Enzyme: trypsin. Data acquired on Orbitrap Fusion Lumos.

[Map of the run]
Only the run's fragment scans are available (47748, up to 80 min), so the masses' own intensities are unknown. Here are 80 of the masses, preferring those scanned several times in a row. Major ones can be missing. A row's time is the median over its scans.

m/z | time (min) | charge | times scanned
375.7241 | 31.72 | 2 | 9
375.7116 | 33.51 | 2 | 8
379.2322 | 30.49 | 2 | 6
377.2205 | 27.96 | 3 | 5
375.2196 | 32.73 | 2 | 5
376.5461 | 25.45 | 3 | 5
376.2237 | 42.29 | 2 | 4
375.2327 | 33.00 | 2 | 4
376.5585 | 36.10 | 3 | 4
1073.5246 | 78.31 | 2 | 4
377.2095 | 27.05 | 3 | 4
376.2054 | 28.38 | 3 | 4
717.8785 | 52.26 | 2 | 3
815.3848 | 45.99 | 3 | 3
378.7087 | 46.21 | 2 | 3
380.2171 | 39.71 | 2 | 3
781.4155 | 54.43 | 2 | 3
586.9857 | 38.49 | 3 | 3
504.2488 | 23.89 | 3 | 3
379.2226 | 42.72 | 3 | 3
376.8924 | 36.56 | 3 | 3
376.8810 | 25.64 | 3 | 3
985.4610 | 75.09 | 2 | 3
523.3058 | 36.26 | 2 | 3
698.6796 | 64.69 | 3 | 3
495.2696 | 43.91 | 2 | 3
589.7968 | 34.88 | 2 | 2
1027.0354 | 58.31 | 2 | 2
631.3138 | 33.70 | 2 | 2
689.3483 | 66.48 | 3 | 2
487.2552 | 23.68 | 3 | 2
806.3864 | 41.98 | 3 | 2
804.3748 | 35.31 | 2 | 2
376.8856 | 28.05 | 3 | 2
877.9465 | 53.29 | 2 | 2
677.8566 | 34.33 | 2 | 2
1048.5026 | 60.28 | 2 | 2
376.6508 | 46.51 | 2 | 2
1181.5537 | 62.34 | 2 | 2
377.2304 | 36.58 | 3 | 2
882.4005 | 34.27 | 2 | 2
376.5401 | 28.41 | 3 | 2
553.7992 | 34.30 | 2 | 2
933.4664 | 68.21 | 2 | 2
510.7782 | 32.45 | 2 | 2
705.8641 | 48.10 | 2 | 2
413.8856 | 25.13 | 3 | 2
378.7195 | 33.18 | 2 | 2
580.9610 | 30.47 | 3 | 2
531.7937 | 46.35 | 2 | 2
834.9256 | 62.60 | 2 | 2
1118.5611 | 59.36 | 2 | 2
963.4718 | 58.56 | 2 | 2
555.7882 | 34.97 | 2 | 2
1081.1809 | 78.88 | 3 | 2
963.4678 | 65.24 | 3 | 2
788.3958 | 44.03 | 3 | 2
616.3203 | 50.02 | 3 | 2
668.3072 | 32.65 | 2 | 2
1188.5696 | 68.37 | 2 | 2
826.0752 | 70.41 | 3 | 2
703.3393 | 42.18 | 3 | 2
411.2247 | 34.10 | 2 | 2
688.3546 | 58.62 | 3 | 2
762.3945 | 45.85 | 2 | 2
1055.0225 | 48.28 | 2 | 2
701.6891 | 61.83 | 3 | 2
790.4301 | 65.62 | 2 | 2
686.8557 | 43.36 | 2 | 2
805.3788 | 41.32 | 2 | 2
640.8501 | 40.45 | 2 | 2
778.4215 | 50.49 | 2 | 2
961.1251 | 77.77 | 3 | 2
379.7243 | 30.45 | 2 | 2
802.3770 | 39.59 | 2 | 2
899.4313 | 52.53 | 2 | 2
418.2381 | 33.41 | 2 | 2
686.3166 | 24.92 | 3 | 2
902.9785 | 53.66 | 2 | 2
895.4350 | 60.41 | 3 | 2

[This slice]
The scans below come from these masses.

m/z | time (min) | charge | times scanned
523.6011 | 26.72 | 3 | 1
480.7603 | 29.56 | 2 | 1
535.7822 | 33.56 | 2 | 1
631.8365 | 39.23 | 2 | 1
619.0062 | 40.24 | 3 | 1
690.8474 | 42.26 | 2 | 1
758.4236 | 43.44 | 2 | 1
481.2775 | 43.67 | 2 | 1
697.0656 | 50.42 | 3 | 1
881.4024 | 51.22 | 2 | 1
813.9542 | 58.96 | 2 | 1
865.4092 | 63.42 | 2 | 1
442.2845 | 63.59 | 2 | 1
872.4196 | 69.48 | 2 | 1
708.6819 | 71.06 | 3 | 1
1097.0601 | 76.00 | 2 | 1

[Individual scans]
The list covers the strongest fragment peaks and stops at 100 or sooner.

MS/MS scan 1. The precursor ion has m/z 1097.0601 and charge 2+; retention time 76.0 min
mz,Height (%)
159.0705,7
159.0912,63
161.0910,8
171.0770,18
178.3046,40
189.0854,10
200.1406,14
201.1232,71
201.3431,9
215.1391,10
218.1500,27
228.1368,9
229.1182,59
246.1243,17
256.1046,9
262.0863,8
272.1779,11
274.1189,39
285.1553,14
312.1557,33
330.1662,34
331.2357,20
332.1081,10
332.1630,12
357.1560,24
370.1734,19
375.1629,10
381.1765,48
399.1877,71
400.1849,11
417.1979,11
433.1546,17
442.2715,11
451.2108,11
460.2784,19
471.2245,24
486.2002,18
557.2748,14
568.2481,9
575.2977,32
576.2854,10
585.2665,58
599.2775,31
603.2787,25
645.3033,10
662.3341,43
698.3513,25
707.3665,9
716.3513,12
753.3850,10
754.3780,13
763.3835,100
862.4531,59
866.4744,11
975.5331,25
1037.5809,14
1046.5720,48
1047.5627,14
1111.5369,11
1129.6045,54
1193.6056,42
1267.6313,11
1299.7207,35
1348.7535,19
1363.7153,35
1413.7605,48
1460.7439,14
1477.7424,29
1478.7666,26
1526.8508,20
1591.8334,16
Best match: DLTSWINGIM[Oxidation]ALVTSDELAK - confident, 99%
Assigned peaks: 763.3835 is y7, 399.1877 is b4-H2O, 201.1232 is a2, 159.0912 is W immonium, 229.1182 is b2, 862.4531 is y8, 585.2665 is b5-H2O, 1129.6045 is y11-CH4SO, 1413.7605 is y14-CH4SO, 1046.5720 is y10, 662.3341 is y6, 1193.6056 is y11, 274.1189 is internal-SW, 1299.7207 is y13-CH4SO, 1363.7153 is y13, 330.1662 is b3, 312.1557 is b3-H2O, 575.2977 is y5, 1477.7424 is y14, 218.1500 is y2, 603.2787 is b5, 975.5331 is y9, 698.3513 is b6-H2O, 1526.8508 is y15-CH4SO, 331.2357 is y3, 460.2784 is y4, 171.0770 is internal-TS-H2O, 246.1243 is internal-SW-CO, 433.1546 is internal-TSDE, 1460.7439 is y14-NH3, 285.1553 is internal-ING, 200.1406 is y2-H2O, 716.3513 is b6, 332.1630 is internal-IM[Oxidation]A, 442.2715 is y4-H2O, 417.1979 is b4, 215.1391 is internal-LT, 332.1081 is internal-SDE, 645.3033 is y6-NH3, 189.0854 is internal-TS, 161.0910 is internal-TS-CO

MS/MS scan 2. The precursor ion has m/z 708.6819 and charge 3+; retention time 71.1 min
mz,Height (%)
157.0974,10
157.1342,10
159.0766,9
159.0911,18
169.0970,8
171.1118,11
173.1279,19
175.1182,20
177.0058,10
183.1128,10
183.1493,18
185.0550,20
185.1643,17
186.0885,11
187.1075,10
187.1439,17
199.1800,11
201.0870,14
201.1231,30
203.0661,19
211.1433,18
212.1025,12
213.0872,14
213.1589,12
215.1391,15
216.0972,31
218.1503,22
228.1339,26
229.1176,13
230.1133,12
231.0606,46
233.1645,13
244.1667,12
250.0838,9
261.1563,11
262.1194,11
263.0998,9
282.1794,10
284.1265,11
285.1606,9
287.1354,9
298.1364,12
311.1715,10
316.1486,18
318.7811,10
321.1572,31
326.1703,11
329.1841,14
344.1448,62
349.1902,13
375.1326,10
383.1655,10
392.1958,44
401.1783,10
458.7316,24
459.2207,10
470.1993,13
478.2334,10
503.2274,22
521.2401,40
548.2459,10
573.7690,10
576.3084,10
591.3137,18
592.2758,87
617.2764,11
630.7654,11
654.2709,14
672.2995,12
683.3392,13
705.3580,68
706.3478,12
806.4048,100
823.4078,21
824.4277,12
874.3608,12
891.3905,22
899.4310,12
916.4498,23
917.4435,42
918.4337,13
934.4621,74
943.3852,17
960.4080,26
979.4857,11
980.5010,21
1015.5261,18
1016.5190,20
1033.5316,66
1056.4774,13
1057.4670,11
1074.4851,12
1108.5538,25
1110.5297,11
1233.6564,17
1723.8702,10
Best match: DDLFNTNASIVQTLAEACAK - confident, 99%
Assigned peaks: 806.4048 is y8, 592.2758 is y6, 934.4621 is y9, 705.3580 is y7, 1033.5316 is y10, 344.1448 is b3, 231.0606 is b2, 392.1958 is y4, 917.4435 is y9-NH3, 521.2401 is y5, 216.0972 is internal-NT, 321.1572 is y3, 201.1231 is y2-NH3, 228.1339 is internal-VQ, 960.4080 is b9-H2O, 458.7316 is y9-H2O++, 916.4498 is y9-H2O, 218.1503 is y2, 891.3905 is b8, 503.2274 is y5-H2O, 1016.5190 is y10-NH3, 203.0661 is a2, 316.1486 is a3, 1015.5261 is y10-H2O, 187.1439 is internal-TL-CO, 1233.6564 is y12, 185.1643 is internal-IV-CO, 215.1391 is internal-TL, 329.1841 is internal-VQT, 201.0870 is internal-AE, 229.1176 is internal-DL, 212.1025 is internal-QT-H2O, 230.1133 is internal-QT, 213.1589 is internal-IV, 1074.4851 is b10-NH3, 874.3608 is b8-NH3, 262.1194 is internal-FN, 186.0885 is internal-NA, 311.1715 is internal-VQT-H2O, 459.2207 is y9-NH3++, 401.1783 is internal-NTNA, 375.1326 is internal-AEAC, 159.0766 is internal-AS, 287.1354 is internal-TNA

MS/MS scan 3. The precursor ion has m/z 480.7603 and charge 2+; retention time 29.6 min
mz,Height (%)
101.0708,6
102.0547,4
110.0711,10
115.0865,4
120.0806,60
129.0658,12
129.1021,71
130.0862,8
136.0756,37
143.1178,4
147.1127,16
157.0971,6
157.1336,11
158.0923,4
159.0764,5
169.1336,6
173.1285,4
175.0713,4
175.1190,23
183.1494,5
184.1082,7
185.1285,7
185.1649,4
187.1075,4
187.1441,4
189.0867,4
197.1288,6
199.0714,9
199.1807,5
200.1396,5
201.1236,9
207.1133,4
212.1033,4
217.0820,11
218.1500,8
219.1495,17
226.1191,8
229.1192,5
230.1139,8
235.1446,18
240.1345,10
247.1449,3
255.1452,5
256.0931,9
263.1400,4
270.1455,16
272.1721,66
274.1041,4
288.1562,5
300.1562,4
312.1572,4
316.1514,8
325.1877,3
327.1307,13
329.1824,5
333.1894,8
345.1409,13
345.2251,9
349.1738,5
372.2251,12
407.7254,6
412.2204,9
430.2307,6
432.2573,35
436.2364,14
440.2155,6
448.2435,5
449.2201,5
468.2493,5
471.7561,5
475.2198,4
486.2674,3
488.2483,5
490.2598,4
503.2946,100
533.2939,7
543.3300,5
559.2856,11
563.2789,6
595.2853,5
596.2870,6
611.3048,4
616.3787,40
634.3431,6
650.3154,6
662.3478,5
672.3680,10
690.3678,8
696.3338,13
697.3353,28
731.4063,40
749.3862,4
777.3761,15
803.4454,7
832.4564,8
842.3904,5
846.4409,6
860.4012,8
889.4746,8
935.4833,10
Best match: AGTN[Deamidated]IASGLR - confident, 99%
Assigned peaks: 503.2946 is y5, 616.3787 is y6, 731.4063 is y7, 432.2573 is y4, 175.1190 is y1, 436.2364 is y9-H2O++, 345.1409 is b4, 327.1307 is b4-H2O, 129.0658 is b2, 345.2251 is y3, 256.0931 is internal-GTN[Deamidated]-H2O, 889.4746 is y9, 230.1139 is b3, 832.4564 is y8, 101.0708 is a2, 407.7254 is y8-H2O++, 440.2155 is b5-H2O, 471.7561 is p-H2O++, 329.1824 is internal-IASG, 212.1033 is b3-H2O, 158.0923 is y1-NH3, 274.1041 is internal-GTN[Deamidated], 300.1562 is internal-N[Deamidated]IA, 486.2674 is y5-NH3

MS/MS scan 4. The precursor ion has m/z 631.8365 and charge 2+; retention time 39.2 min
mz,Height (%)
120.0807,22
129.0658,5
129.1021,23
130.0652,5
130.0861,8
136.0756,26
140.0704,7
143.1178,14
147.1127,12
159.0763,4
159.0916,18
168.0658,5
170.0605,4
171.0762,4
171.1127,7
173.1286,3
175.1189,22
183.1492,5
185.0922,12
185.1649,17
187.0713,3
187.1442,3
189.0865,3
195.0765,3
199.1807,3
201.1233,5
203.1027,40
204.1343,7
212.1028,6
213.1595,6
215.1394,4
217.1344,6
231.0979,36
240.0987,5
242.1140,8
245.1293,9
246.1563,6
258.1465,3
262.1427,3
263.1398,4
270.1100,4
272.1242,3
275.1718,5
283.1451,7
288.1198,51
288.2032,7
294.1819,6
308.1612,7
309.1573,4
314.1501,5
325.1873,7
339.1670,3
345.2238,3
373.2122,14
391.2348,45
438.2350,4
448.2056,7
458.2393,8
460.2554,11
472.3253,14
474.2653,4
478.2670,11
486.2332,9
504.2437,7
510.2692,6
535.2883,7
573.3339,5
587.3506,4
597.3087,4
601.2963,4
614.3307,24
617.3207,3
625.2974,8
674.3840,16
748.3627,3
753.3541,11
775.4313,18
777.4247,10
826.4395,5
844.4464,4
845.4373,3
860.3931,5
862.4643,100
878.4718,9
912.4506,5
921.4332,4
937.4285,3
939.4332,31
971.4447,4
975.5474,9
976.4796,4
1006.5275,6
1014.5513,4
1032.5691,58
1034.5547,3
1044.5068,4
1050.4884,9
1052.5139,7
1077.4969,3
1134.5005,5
Best match: TEGISTSDLIAR - fairly confident, 95%
Assigned peaks: 862.4643 is y8, 1032.5691 is y10, 288.1198 is b3, 203.1027 is a2, 231.0979 is b2, 175.1189 is y1, 775.4313 is y7, 674.3840 is y6, 472.3253 is y4, 975.5474 is y9, 246.1563 is y2, 1014.5513 is y10-H2O, 587.3506 is y5, 844.4464 is y8-H2O, 270.1100 is b3-H2O, 258.1465 is internal-GIS, 845.4373 is y8-NH3

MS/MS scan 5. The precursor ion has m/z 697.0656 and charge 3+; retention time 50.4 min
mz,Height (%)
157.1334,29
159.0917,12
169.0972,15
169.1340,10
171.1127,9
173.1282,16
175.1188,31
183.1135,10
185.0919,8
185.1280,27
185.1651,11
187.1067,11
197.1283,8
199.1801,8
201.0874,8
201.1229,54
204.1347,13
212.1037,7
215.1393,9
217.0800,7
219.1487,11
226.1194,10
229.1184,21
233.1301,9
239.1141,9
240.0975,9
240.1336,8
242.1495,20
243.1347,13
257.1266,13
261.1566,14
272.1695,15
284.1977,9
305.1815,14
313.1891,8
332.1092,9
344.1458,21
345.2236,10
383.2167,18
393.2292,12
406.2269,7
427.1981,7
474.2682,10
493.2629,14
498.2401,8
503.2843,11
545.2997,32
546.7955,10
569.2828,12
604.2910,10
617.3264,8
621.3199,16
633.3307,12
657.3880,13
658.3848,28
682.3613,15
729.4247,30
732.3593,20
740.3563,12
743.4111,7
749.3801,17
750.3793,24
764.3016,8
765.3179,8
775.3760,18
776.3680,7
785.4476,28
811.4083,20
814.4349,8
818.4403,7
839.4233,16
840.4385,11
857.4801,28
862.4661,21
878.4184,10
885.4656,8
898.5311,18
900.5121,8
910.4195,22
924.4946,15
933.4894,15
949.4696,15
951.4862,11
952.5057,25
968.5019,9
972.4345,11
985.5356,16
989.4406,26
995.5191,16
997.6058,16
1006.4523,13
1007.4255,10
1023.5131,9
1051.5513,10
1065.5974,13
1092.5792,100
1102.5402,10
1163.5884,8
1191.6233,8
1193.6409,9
Best match: KISSIQQIVPALELAN[Deamidated]AHR - confident, 98%
Assigned peaks: 1092.5792 is y10, 175.1188 is y1, 785.4476 is b7, 811.4083 is y7, 383.2167 is y3, 898.5311 is b8, 995.5191 is y9, 997.6058 is b9, 682.3613 is y6, 924.4946 is y8, 657.3880 is b6, 569.2828 is y5, 393.2292 is b7++, 546.7955 is y10++, 498.2401 is y4

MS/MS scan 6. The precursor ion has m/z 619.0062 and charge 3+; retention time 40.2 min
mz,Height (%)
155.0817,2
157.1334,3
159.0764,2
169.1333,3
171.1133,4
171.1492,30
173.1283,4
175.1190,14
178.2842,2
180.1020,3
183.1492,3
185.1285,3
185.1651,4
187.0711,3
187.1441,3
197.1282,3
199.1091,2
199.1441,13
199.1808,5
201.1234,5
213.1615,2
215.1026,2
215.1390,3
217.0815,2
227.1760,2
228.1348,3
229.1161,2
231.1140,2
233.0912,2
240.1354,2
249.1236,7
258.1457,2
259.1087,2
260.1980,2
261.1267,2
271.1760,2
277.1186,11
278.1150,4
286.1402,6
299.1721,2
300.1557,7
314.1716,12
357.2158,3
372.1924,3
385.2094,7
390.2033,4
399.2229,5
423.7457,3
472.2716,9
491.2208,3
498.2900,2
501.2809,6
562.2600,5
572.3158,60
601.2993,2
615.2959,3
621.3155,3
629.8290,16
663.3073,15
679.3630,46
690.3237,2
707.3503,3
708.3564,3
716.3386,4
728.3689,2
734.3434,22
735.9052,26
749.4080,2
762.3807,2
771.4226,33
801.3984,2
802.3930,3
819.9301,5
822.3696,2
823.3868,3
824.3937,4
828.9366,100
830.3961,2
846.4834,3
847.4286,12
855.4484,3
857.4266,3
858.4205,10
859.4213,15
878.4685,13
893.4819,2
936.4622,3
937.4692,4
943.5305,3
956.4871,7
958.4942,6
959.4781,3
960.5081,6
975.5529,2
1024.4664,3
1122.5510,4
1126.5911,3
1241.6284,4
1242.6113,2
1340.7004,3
Best match: VVDAVIDALTSQRPNTR - leaning, 65% or VVDAIVDALTSQRPNTR - doubtful, 30%
Assigned peaks (first sequence): 828.9366 is y15++, 572.3158 is y10++, 771.4226 is y6, 171.1492 is a2, 735.9052 is y13++, 629.8290 is y11++, 175.1190 is y1, 878.4685 is y16++, 199.1441 is b2, 314.1716 is b3, 385.2094 is b4, 300.1557 is internal-IDA, 286.1402 is internal-VDA, 201.1234 is internal-ID-CO, 819.9301 is y15-H2O++, 399.2229 is internal-DAVI, 185.1651 is internal-VI-CO, 1241.6284 is y11-NH3, 171.1133 is internal-AV, 187.1441 is internal-LT-CO, 215.1390 is internal-LT, 1126.5911 is y10-NH3, 197.1282 is internal-LT-H2O, 357.2158 is a4, 187.0711 is internal-DA, 157.1334 is internal-AL-CO, 621.3155 is y11-NH3++, 185.1285 is internal-AL, 215.1026 is internal-VD, 213.1615 is internal-VI, 159.0764 is internal-DA-CO, 229.1161 is internal-ID

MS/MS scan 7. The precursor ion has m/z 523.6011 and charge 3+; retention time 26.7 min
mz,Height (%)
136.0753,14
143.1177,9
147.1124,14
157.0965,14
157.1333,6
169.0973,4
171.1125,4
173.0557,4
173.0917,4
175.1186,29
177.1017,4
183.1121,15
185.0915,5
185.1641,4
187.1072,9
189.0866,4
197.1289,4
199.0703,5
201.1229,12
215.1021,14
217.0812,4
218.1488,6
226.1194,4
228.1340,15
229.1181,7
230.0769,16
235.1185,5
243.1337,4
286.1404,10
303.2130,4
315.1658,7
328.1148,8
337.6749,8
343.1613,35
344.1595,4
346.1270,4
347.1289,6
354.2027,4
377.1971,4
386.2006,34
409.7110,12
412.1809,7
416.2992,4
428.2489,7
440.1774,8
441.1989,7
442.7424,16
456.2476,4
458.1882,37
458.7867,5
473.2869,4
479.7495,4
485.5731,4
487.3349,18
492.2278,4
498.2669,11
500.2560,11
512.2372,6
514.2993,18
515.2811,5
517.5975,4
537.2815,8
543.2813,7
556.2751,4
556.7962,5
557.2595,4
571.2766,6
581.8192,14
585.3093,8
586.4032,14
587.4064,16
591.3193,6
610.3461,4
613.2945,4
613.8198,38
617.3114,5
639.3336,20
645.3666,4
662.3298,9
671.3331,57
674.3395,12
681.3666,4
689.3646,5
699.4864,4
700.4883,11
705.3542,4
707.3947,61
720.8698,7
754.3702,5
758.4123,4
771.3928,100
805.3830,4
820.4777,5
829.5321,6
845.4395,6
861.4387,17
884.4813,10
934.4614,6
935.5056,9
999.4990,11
Best match: GAVDGGLDIPHSM[Oxidation]KR - confident, 99%
Assigned peaks: 771.3928 is y6, 707.3947 is y6-CH4SO, 671.3331 is y12++, 613.8198 is y11++, 343.1613 is b4, 386.2006 is y6++, 175.1186 is y1, 639.3336 is y12-CH4SO++, 442.7424 is y7++, 230.0769 is internal-DGG, 228.1340 is b3, 581.8192 is y11-CH4SO++, 674.3395 is y5, 500.2560 is y8++, 999.4990 is y8, 884.4813 is y7, 286.1404 is internal-AVD, 935.5056 is y8-CH4SO, 662.3298 is y12-H2O++, 585.3093 is y10++, 337.6749 is y5++, 537.2815 is y4, 720.8698 is y13++, 315.1658 is a4, 754.3702 is y6-NH3, 820.4777 is y7-CH4SO, 556.7962 is y9++, 473.2869 is y4-CH4SO, 303.2130 is y2, 610.3461 is y5-CH4SO, 377.1971 is y6-H2O++, 354.2027 is y6-CH4SO++, 517.5975 is p-H2O+++

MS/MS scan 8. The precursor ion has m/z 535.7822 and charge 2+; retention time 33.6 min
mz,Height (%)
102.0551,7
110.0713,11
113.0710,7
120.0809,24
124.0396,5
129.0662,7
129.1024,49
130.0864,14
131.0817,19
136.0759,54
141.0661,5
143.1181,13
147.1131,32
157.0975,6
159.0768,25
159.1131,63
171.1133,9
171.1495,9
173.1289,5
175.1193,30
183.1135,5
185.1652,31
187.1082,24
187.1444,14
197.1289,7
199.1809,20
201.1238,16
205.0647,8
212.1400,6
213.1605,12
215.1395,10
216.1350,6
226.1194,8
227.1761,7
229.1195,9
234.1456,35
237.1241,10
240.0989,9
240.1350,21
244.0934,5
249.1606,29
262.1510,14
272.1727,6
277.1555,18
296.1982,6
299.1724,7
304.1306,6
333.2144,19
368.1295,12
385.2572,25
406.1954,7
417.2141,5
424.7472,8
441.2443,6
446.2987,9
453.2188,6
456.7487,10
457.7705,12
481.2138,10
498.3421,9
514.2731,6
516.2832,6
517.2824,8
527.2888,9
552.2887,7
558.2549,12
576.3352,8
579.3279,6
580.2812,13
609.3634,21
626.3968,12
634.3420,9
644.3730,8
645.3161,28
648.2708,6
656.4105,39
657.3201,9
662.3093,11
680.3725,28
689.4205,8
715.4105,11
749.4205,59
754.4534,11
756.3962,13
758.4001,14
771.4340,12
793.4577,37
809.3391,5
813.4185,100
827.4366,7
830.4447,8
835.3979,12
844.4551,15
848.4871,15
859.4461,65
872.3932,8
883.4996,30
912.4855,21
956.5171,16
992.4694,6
Best match: ASVGM[Oxidation]YLVSK - confident, 99%
Assigned peaks: 813.4185 is y7, 749.4205 is y7-CH4SO, 136.0759 is Y immonium, 129.1024 is y1-H2O, 234.1456 is y2, 147.1131 is y1, 159.0768 is b2, 609.3634 is y5, 912.4855 is y8, 240.1350 is b3-H2O, 333.2144 is y3, 131.0817 is a2, 848.4871 is y8-CH4SO, 130.0864 is y1-NH3, 756.3962 is y6, 368.1295 is internal-GM[Oxidation]Y, 456.7487 is y8++, 481.2138 is internal-GM[Oxidation]YL, 446.2987 is y4, 424.7472 is y8-CH4SO++, 216.1350 is y2-H2O, 304.1306 is internal-VGM[Oxidation], 141.0661 is b2-H2O

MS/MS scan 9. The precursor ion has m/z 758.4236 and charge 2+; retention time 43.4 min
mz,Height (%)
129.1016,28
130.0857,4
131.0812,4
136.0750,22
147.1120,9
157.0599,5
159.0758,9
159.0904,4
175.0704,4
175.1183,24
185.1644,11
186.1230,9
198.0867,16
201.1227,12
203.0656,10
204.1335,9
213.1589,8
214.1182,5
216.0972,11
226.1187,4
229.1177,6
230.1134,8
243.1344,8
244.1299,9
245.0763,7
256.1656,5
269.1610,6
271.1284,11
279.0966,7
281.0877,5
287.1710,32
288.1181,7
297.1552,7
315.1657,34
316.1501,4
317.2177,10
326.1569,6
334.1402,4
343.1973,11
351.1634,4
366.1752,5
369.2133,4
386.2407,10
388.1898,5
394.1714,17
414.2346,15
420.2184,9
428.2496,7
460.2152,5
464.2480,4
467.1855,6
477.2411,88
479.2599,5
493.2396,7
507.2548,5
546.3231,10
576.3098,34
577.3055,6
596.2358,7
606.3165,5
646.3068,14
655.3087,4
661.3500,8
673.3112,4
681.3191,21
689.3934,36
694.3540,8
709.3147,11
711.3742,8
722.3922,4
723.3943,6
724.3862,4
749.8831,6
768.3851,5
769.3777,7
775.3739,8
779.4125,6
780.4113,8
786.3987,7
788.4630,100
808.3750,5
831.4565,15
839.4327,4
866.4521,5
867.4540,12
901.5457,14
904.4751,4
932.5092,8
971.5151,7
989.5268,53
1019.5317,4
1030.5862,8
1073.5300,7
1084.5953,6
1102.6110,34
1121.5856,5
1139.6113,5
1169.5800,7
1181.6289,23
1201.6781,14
Best match: ASGVVIGTGLN[Deamidated]TQIGK - confident, 98%
Assigned peaks: 989.5268 is y10, 315.1657 is b4, 1102.6110 is y11, 287.1710 is a4, 129.1016 is y1-H2O, 198.0867 is b3-H2O, 414.2346 is b5, 831.4565 is y8, 1201.6781 is y12, 343.1973 is internal-TQI, 216.0972 is b3, 386.2407 is a5, 546.3231 is y5, 317.2177 is y3, 244.1299 is internal-SGV, 204.1335 is y2, 186.1230 is y2-H2O, 147.1120 is y1, 159.0758 is b2, 932.5092 is y9, 661.3500 is y6, 428.2496 is y4-NH3, 297.1552 is b4-H2O, 971.5151 is y10-H2O, 1084.5953 is y11-H2O, 256.1656 is internal-GVV, 131.0812 is a2, 130.0857 is y1-NH3, 226.1187 is internal-SGV-H2O

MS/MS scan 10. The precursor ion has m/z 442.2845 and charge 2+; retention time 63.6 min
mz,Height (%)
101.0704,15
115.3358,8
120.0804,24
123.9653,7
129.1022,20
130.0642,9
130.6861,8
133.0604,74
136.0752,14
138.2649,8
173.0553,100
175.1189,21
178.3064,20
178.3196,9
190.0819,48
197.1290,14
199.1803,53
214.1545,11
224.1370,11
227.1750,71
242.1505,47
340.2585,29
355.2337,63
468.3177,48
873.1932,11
Best match: ILLQLLGN - confident, 99%
Assigned peaks: 173.0553 is y2-NH3, 133.0604 is y1, 227.1750 is b2, 355.2337 is internal-LLQ, 199.1803 is a2, 190.0819 is y2, 468.3177 is b4, 242.1505 is internal-LQ, 340.2585 is b3, 101.0704 is Q immonium, 214.1545 is internal-LQ-CO

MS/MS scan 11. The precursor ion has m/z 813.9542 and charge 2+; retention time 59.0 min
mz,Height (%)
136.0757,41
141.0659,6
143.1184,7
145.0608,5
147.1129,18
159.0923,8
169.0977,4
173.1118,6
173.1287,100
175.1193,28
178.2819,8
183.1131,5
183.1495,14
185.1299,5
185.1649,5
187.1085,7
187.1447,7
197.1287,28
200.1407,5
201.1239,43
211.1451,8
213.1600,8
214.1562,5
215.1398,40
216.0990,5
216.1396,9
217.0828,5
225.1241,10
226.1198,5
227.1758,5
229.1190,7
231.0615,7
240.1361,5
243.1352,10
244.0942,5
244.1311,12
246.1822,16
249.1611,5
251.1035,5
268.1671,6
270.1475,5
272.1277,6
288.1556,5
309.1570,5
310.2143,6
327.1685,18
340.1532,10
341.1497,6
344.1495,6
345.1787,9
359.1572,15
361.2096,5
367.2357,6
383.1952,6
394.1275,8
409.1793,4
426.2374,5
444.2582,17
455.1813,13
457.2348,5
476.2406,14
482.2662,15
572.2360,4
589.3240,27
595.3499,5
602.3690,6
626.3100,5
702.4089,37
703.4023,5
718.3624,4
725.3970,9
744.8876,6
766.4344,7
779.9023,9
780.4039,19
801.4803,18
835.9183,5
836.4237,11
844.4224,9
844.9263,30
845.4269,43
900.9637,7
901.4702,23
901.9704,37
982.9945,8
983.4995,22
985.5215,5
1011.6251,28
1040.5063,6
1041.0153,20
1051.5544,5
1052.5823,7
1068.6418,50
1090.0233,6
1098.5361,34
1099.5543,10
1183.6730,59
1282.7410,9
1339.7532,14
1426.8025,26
Best match: TVSGVN[Deamidated]GPLVILDN[Deamidated]VK - confident, 99%
Assigned peaks: 173.1287 is a2, 1183.6730 is y11, 1068.6418 is y10, 201.1239 is b2, 702.4089 is y6, 1011.6251 is y9, 589.3240 is y5, 1426.8025 is y14, 327.1685 is b4-H2O, 801.4803 is y7, 147.1129 is y1, 246.1822 is y2, 359.1572 is internal-SGVN[Deamidated], 1339.7532 is y13, 476.2406 is y4, 244.1311 is internal-VSG, 345.1787 is b4, 1282.7410 is y12, 344.1495 is internal-LDN[Deamidated], 367.2357 is internal-GPLV, 383.1952 is internal-N[Deamidated]GPL, 268.1671 is internal-GPL, 272.1277 is internal-GVN[Deamidated], 310.2143 is internal-PLV, 183.1131 is b2-H2O, 288.1556 is b3, 361.2096 is y3, 270.1475 is b3-H2O, 457.2348 is internal-ILDN[Deamidated], 226.1198 is internal-VSG-H2O, 426.2374 is b5-H2O

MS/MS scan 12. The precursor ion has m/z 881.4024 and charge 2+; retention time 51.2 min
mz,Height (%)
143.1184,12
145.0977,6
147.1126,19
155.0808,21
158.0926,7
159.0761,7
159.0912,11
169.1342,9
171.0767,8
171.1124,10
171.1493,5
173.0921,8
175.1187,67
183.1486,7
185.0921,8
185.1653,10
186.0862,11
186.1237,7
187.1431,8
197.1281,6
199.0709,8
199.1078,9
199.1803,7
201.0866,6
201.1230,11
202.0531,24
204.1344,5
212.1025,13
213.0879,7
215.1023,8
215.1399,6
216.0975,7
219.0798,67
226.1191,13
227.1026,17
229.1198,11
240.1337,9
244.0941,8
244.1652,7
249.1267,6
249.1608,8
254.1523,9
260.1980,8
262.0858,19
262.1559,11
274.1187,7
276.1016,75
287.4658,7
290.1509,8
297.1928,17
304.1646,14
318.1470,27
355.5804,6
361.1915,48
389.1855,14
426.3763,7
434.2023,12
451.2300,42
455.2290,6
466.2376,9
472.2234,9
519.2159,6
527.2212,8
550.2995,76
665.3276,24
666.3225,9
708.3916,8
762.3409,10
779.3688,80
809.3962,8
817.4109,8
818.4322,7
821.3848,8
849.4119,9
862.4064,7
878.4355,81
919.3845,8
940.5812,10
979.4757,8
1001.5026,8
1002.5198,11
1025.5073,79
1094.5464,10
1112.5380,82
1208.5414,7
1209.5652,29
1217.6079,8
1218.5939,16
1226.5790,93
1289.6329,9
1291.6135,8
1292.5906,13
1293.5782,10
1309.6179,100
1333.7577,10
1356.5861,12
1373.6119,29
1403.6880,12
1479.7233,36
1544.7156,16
Best match: AM[Oxidation]GIM[Oxidation]NSFVNDVFER - confident, 99%
Assigned peaks: 1309.6179 is y11-CH4SO, 1226.5790 is y10, 1112.5380 is y9, 878.4355 is y7, 779.3688 is y6, 1025.5073 is y8, 550.2995 is y4, 276.1016 is b3, 175.1187 is y1, 219.0798 is b2, 361.1915 is a4, 451.2300 is y3, 1479.7233 is y13-CH4SO, 1373.6119 is y11, 1209.5652 is y10-NH3, 318.1470 is internal-M[Oxidation]GI, 665.3276 is y5, 155.0808 is b2-CH4SO, 262.0858 is internal-M[Oxidation]N, 304.1646 is y2, 389.1855 is b4, 212.1025 is b3-CH4SO, 434.2023 is y3-NH3, 1356.5861 is y11-NH3, 143.1184 is internal-GI-CO, 171.1124 is internal-GI, 762.3409 is y6-NH3, 472.2234 is b5-CH4SO, 215.1023 is internal-DV, 158.0926 is y1-NH3

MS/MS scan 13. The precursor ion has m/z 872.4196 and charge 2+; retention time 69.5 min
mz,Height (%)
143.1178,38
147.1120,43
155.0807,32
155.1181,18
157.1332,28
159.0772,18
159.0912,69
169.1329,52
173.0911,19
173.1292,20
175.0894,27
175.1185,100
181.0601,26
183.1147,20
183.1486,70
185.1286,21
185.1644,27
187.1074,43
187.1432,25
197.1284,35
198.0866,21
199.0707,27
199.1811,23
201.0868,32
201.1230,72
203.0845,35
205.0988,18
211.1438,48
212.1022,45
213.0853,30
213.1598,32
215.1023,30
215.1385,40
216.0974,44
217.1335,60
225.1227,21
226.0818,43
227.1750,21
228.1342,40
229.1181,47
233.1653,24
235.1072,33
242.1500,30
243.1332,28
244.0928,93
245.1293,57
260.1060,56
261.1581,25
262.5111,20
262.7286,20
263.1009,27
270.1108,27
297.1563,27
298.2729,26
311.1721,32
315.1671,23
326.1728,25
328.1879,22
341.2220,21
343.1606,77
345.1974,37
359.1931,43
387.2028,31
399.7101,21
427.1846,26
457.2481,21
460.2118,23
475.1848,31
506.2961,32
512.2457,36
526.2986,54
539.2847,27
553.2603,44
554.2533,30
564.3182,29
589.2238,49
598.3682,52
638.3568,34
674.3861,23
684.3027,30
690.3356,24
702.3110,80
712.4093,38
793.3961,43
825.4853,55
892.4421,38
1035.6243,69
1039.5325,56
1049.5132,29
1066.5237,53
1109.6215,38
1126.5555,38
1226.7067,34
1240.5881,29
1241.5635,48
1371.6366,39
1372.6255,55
Best match: unknown

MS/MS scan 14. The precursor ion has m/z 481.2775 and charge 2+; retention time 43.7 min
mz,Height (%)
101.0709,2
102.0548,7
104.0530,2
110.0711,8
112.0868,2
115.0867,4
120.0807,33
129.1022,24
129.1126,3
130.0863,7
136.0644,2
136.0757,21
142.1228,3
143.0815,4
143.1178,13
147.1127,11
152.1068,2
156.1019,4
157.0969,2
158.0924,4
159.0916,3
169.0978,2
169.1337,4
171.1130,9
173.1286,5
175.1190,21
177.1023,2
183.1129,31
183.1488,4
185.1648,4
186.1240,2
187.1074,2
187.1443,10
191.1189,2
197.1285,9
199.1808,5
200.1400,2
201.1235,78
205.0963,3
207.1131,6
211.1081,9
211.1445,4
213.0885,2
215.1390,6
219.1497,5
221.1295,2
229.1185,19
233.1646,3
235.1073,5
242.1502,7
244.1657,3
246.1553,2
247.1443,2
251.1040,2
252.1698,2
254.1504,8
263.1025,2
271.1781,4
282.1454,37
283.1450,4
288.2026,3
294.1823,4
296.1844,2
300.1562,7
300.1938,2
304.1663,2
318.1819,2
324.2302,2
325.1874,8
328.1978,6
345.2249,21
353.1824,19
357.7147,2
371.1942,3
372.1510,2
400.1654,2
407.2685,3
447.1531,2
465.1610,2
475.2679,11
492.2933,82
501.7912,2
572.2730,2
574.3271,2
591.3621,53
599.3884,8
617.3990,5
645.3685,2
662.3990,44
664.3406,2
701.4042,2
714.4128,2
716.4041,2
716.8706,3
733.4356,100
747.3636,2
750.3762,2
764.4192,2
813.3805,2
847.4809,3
Best match: EVAAVFGLR - confident, 99%
Assigned peaks: 733.4356 is y7, 492.2933 is y4, 201.1235 is a2, 591.3621 is y5, 662.3990 is y6, 282.1454 is b3-H2O, 120.0807 is F immonium, 175.1190 is y1, 345.2249 is y3, 353.1824 is b4-H2O, 229.1185 is b2, 143.1178 is internal-VA-CO, 475.2679 is y4-NH3, 211.1081 is b2-H2O, 171.1130 is internal-VA, 102.0548 is a1, 242.1502 is internal-VAA, 300.1562 is b3, 328.1978 is y3-NH3, 219.1497 is internal-VF-CO, 115.0867 is internal-AA-CO, 158.0924 is y1-NH3, 143.0815 is internal-AA, 271.1781 is y2-NH3, 371.1942 is b4, 288.2026 is y2, 129.1126 is R immonium, 205.0963 is internal-FG, 247.1443 is internal-VF, 318.1819 is internal-AVF, 716.4041 is y7-NH3, 112.0868 is R-NH3 immonium, 177.1023 is internal-FG-CO, 304.1663 is internal-VFG, 296.1844 is y5++, 645.3685 is y6-NH3

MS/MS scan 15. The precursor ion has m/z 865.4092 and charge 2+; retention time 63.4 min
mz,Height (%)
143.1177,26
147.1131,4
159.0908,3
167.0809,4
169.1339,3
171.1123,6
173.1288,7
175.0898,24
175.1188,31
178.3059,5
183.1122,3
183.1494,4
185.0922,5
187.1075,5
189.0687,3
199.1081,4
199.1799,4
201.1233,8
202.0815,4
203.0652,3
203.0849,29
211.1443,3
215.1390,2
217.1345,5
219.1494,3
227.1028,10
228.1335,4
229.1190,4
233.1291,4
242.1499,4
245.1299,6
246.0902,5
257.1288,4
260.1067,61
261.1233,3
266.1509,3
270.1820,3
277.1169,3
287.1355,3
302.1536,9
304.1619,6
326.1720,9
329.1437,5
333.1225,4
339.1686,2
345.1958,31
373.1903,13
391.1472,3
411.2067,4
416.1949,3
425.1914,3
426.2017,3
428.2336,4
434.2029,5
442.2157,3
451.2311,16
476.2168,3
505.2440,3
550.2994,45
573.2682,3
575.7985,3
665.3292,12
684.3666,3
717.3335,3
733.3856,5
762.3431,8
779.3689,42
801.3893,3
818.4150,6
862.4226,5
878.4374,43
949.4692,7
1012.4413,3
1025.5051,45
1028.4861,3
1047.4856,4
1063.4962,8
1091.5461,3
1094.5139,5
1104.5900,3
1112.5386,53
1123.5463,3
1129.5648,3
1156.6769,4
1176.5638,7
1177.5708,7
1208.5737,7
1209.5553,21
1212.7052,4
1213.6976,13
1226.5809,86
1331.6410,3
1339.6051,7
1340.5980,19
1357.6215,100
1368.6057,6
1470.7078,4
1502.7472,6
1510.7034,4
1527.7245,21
Relative to scan 12, the neutral mass is about 31.99 Da lighter. Recurring here: that scan's y3, y4, y5, y6, y7, y8, y9 and y10.
Best match: AMGIMNSFVNDVFER - confident, 99%
Assigned peaks: 1357.6215 is y11, 1226.5809 is y10, 260.1067 is b3, 1112.5386 is y9, 1025.5051 is y8, 550.2994 is y4, 878.4374 is y7, 779.3689 is y6, 175.1188 is y1, 345.1958 is a4, 203.0849 is b2, 143.1177 is internal-GI-CO, 175.0898 is a2, 1209.5553 is y10-NH3, 1527.7245 is y13, 1340.5980 is y11-NH3, 451.2311 is y3, 373.1903 is b4, 665.3292 is y5, 302.1536 is internal-MGI, 762.3431 is y6-NH3, 1208.5737 is y10-H2O, 1339.6051 is y11-H2O, 245.1299 is internal-IM, 171.1123 is internal-GI, 304.1619 is y2, 434.2029 is y3-NH3, 246.0902 is internal-MN, 329.1437 is internal-VND, 1510.7034 is y13-NH3, 202.0815 is internal-NS, 1470.7078 is y12, 1047.4856 is b10-H2O, 333.1225 is internal-MNS, 476.2168 is internal-FVND, 416.1949 is internal-GIMN, 277.1169 is internal-FE, 287.1355 is y2-NH3, 189.0687 is internal-MG

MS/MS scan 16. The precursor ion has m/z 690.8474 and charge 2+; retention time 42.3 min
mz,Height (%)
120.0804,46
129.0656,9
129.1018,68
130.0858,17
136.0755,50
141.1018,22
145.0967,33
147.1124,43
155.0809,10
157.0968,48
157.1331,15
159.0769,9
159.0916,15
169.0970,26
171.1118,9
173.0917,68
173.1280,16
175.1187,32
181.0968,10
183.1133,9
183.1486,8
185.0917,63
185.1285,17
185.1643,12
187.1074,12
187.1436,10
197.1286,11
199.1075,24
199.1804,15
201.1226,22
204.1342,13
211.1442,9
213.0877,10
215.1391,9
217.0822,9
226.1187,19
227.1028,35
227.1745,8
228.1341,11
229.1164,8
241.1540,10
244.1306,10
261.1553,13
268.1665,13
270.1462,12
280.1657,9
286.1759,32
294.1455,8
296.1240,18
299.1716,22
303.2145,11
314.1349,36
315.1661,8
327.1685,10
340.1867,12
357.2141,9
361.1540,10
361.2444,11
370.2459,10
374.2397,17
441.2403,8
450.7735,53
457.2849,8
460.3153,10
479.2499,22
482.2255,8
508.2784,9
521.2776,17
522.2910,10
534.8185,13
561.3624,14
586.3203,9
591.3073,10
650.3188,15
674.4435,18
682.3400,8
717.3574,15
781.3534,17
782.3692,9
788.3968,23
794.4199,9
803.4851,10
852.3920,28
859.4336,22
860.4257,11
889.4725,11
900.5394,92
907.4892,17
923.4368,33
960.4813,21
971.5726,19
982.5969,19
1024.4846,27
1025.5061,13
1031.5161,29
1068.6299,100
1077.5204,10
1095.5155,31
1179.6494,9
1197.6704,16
Best match: TAIATAAMEM[Oxidation]LGGK - confident, 99%
Assigned peaks: 129.1018 is y1-H2O, 173.0917 is b2, 147.1124 is y1, 145.0967 is a2, 923.4368 is y9, 286.1759 is b3, 1095.5155 is y11, 1031.5161 is y11-CH4SO, 852.3920 is y8, 1024.4846 is y10, 788.3968 is y8-CH4SO, 859.4336 is y9-CH4SO, 960.4813 is y10-CH4SO, 374.2397 is y4, 781.3534 is y7, 130.0858 is y1-NH3, 521.2776 is y5, 650.3188 is y6, 717.3574 is y7-CH4SO, 268.1665 is b3-H2O, 204.1342 is y2, 261.1553 is y3, 187.1074 is y2-NH3, 228.1341 is internal-LGG, 860.4257 is b9, 244.1306 is y3-NH3, 1077.5204 is y11-H2O, 155.0809 is b2-H2O, 357.2141 is b4, 586.3203 is y6-CH4SO, 682.3400 is p-NH3++, 315.1661 is internal-ATAA

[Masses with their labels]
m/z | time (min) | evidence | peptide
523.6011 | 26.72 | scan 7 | GAVDGGLDIPHSM[Oxidation]KR
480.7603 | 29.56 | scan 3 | AGTN[Deamidated]IASGLR
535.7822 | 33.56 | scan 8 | ASVGM[Oxidation]YLVSK
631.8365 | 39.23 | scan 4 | TEGISTSDLIAR
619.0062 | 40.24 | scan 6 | VVDAVIDALTSQRPNTR (uncertain)
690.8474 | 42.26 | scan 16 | TAIATAAMEM[Oxidation]LGGK
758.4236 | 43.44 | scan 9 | ASGVVIGTGLN[Deamidated]TQIGK
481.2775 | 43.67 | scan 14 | EVAAVFGLR
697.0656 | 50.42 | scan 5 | KISSIQQIVPALELAN[Deamidated]AHR
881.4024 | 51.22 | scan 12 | AM[Oxidation]GIM[Oxidation]NSFVNDVFER
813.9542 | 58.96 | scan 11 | TVSGVN[Deamidated]GPLVILDN[Deamidated]VK
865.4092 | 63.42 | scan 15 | AMGIMNSFVNDVFER
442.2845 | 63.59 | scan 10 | ILLQLLGN
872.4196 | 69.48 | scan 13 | unknown
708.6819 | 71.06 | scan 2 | DDLFNTNASIVQTLAEACAK
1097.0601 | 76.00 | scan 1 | DLTSWINGIM[Oxidation]ALVTSDELAK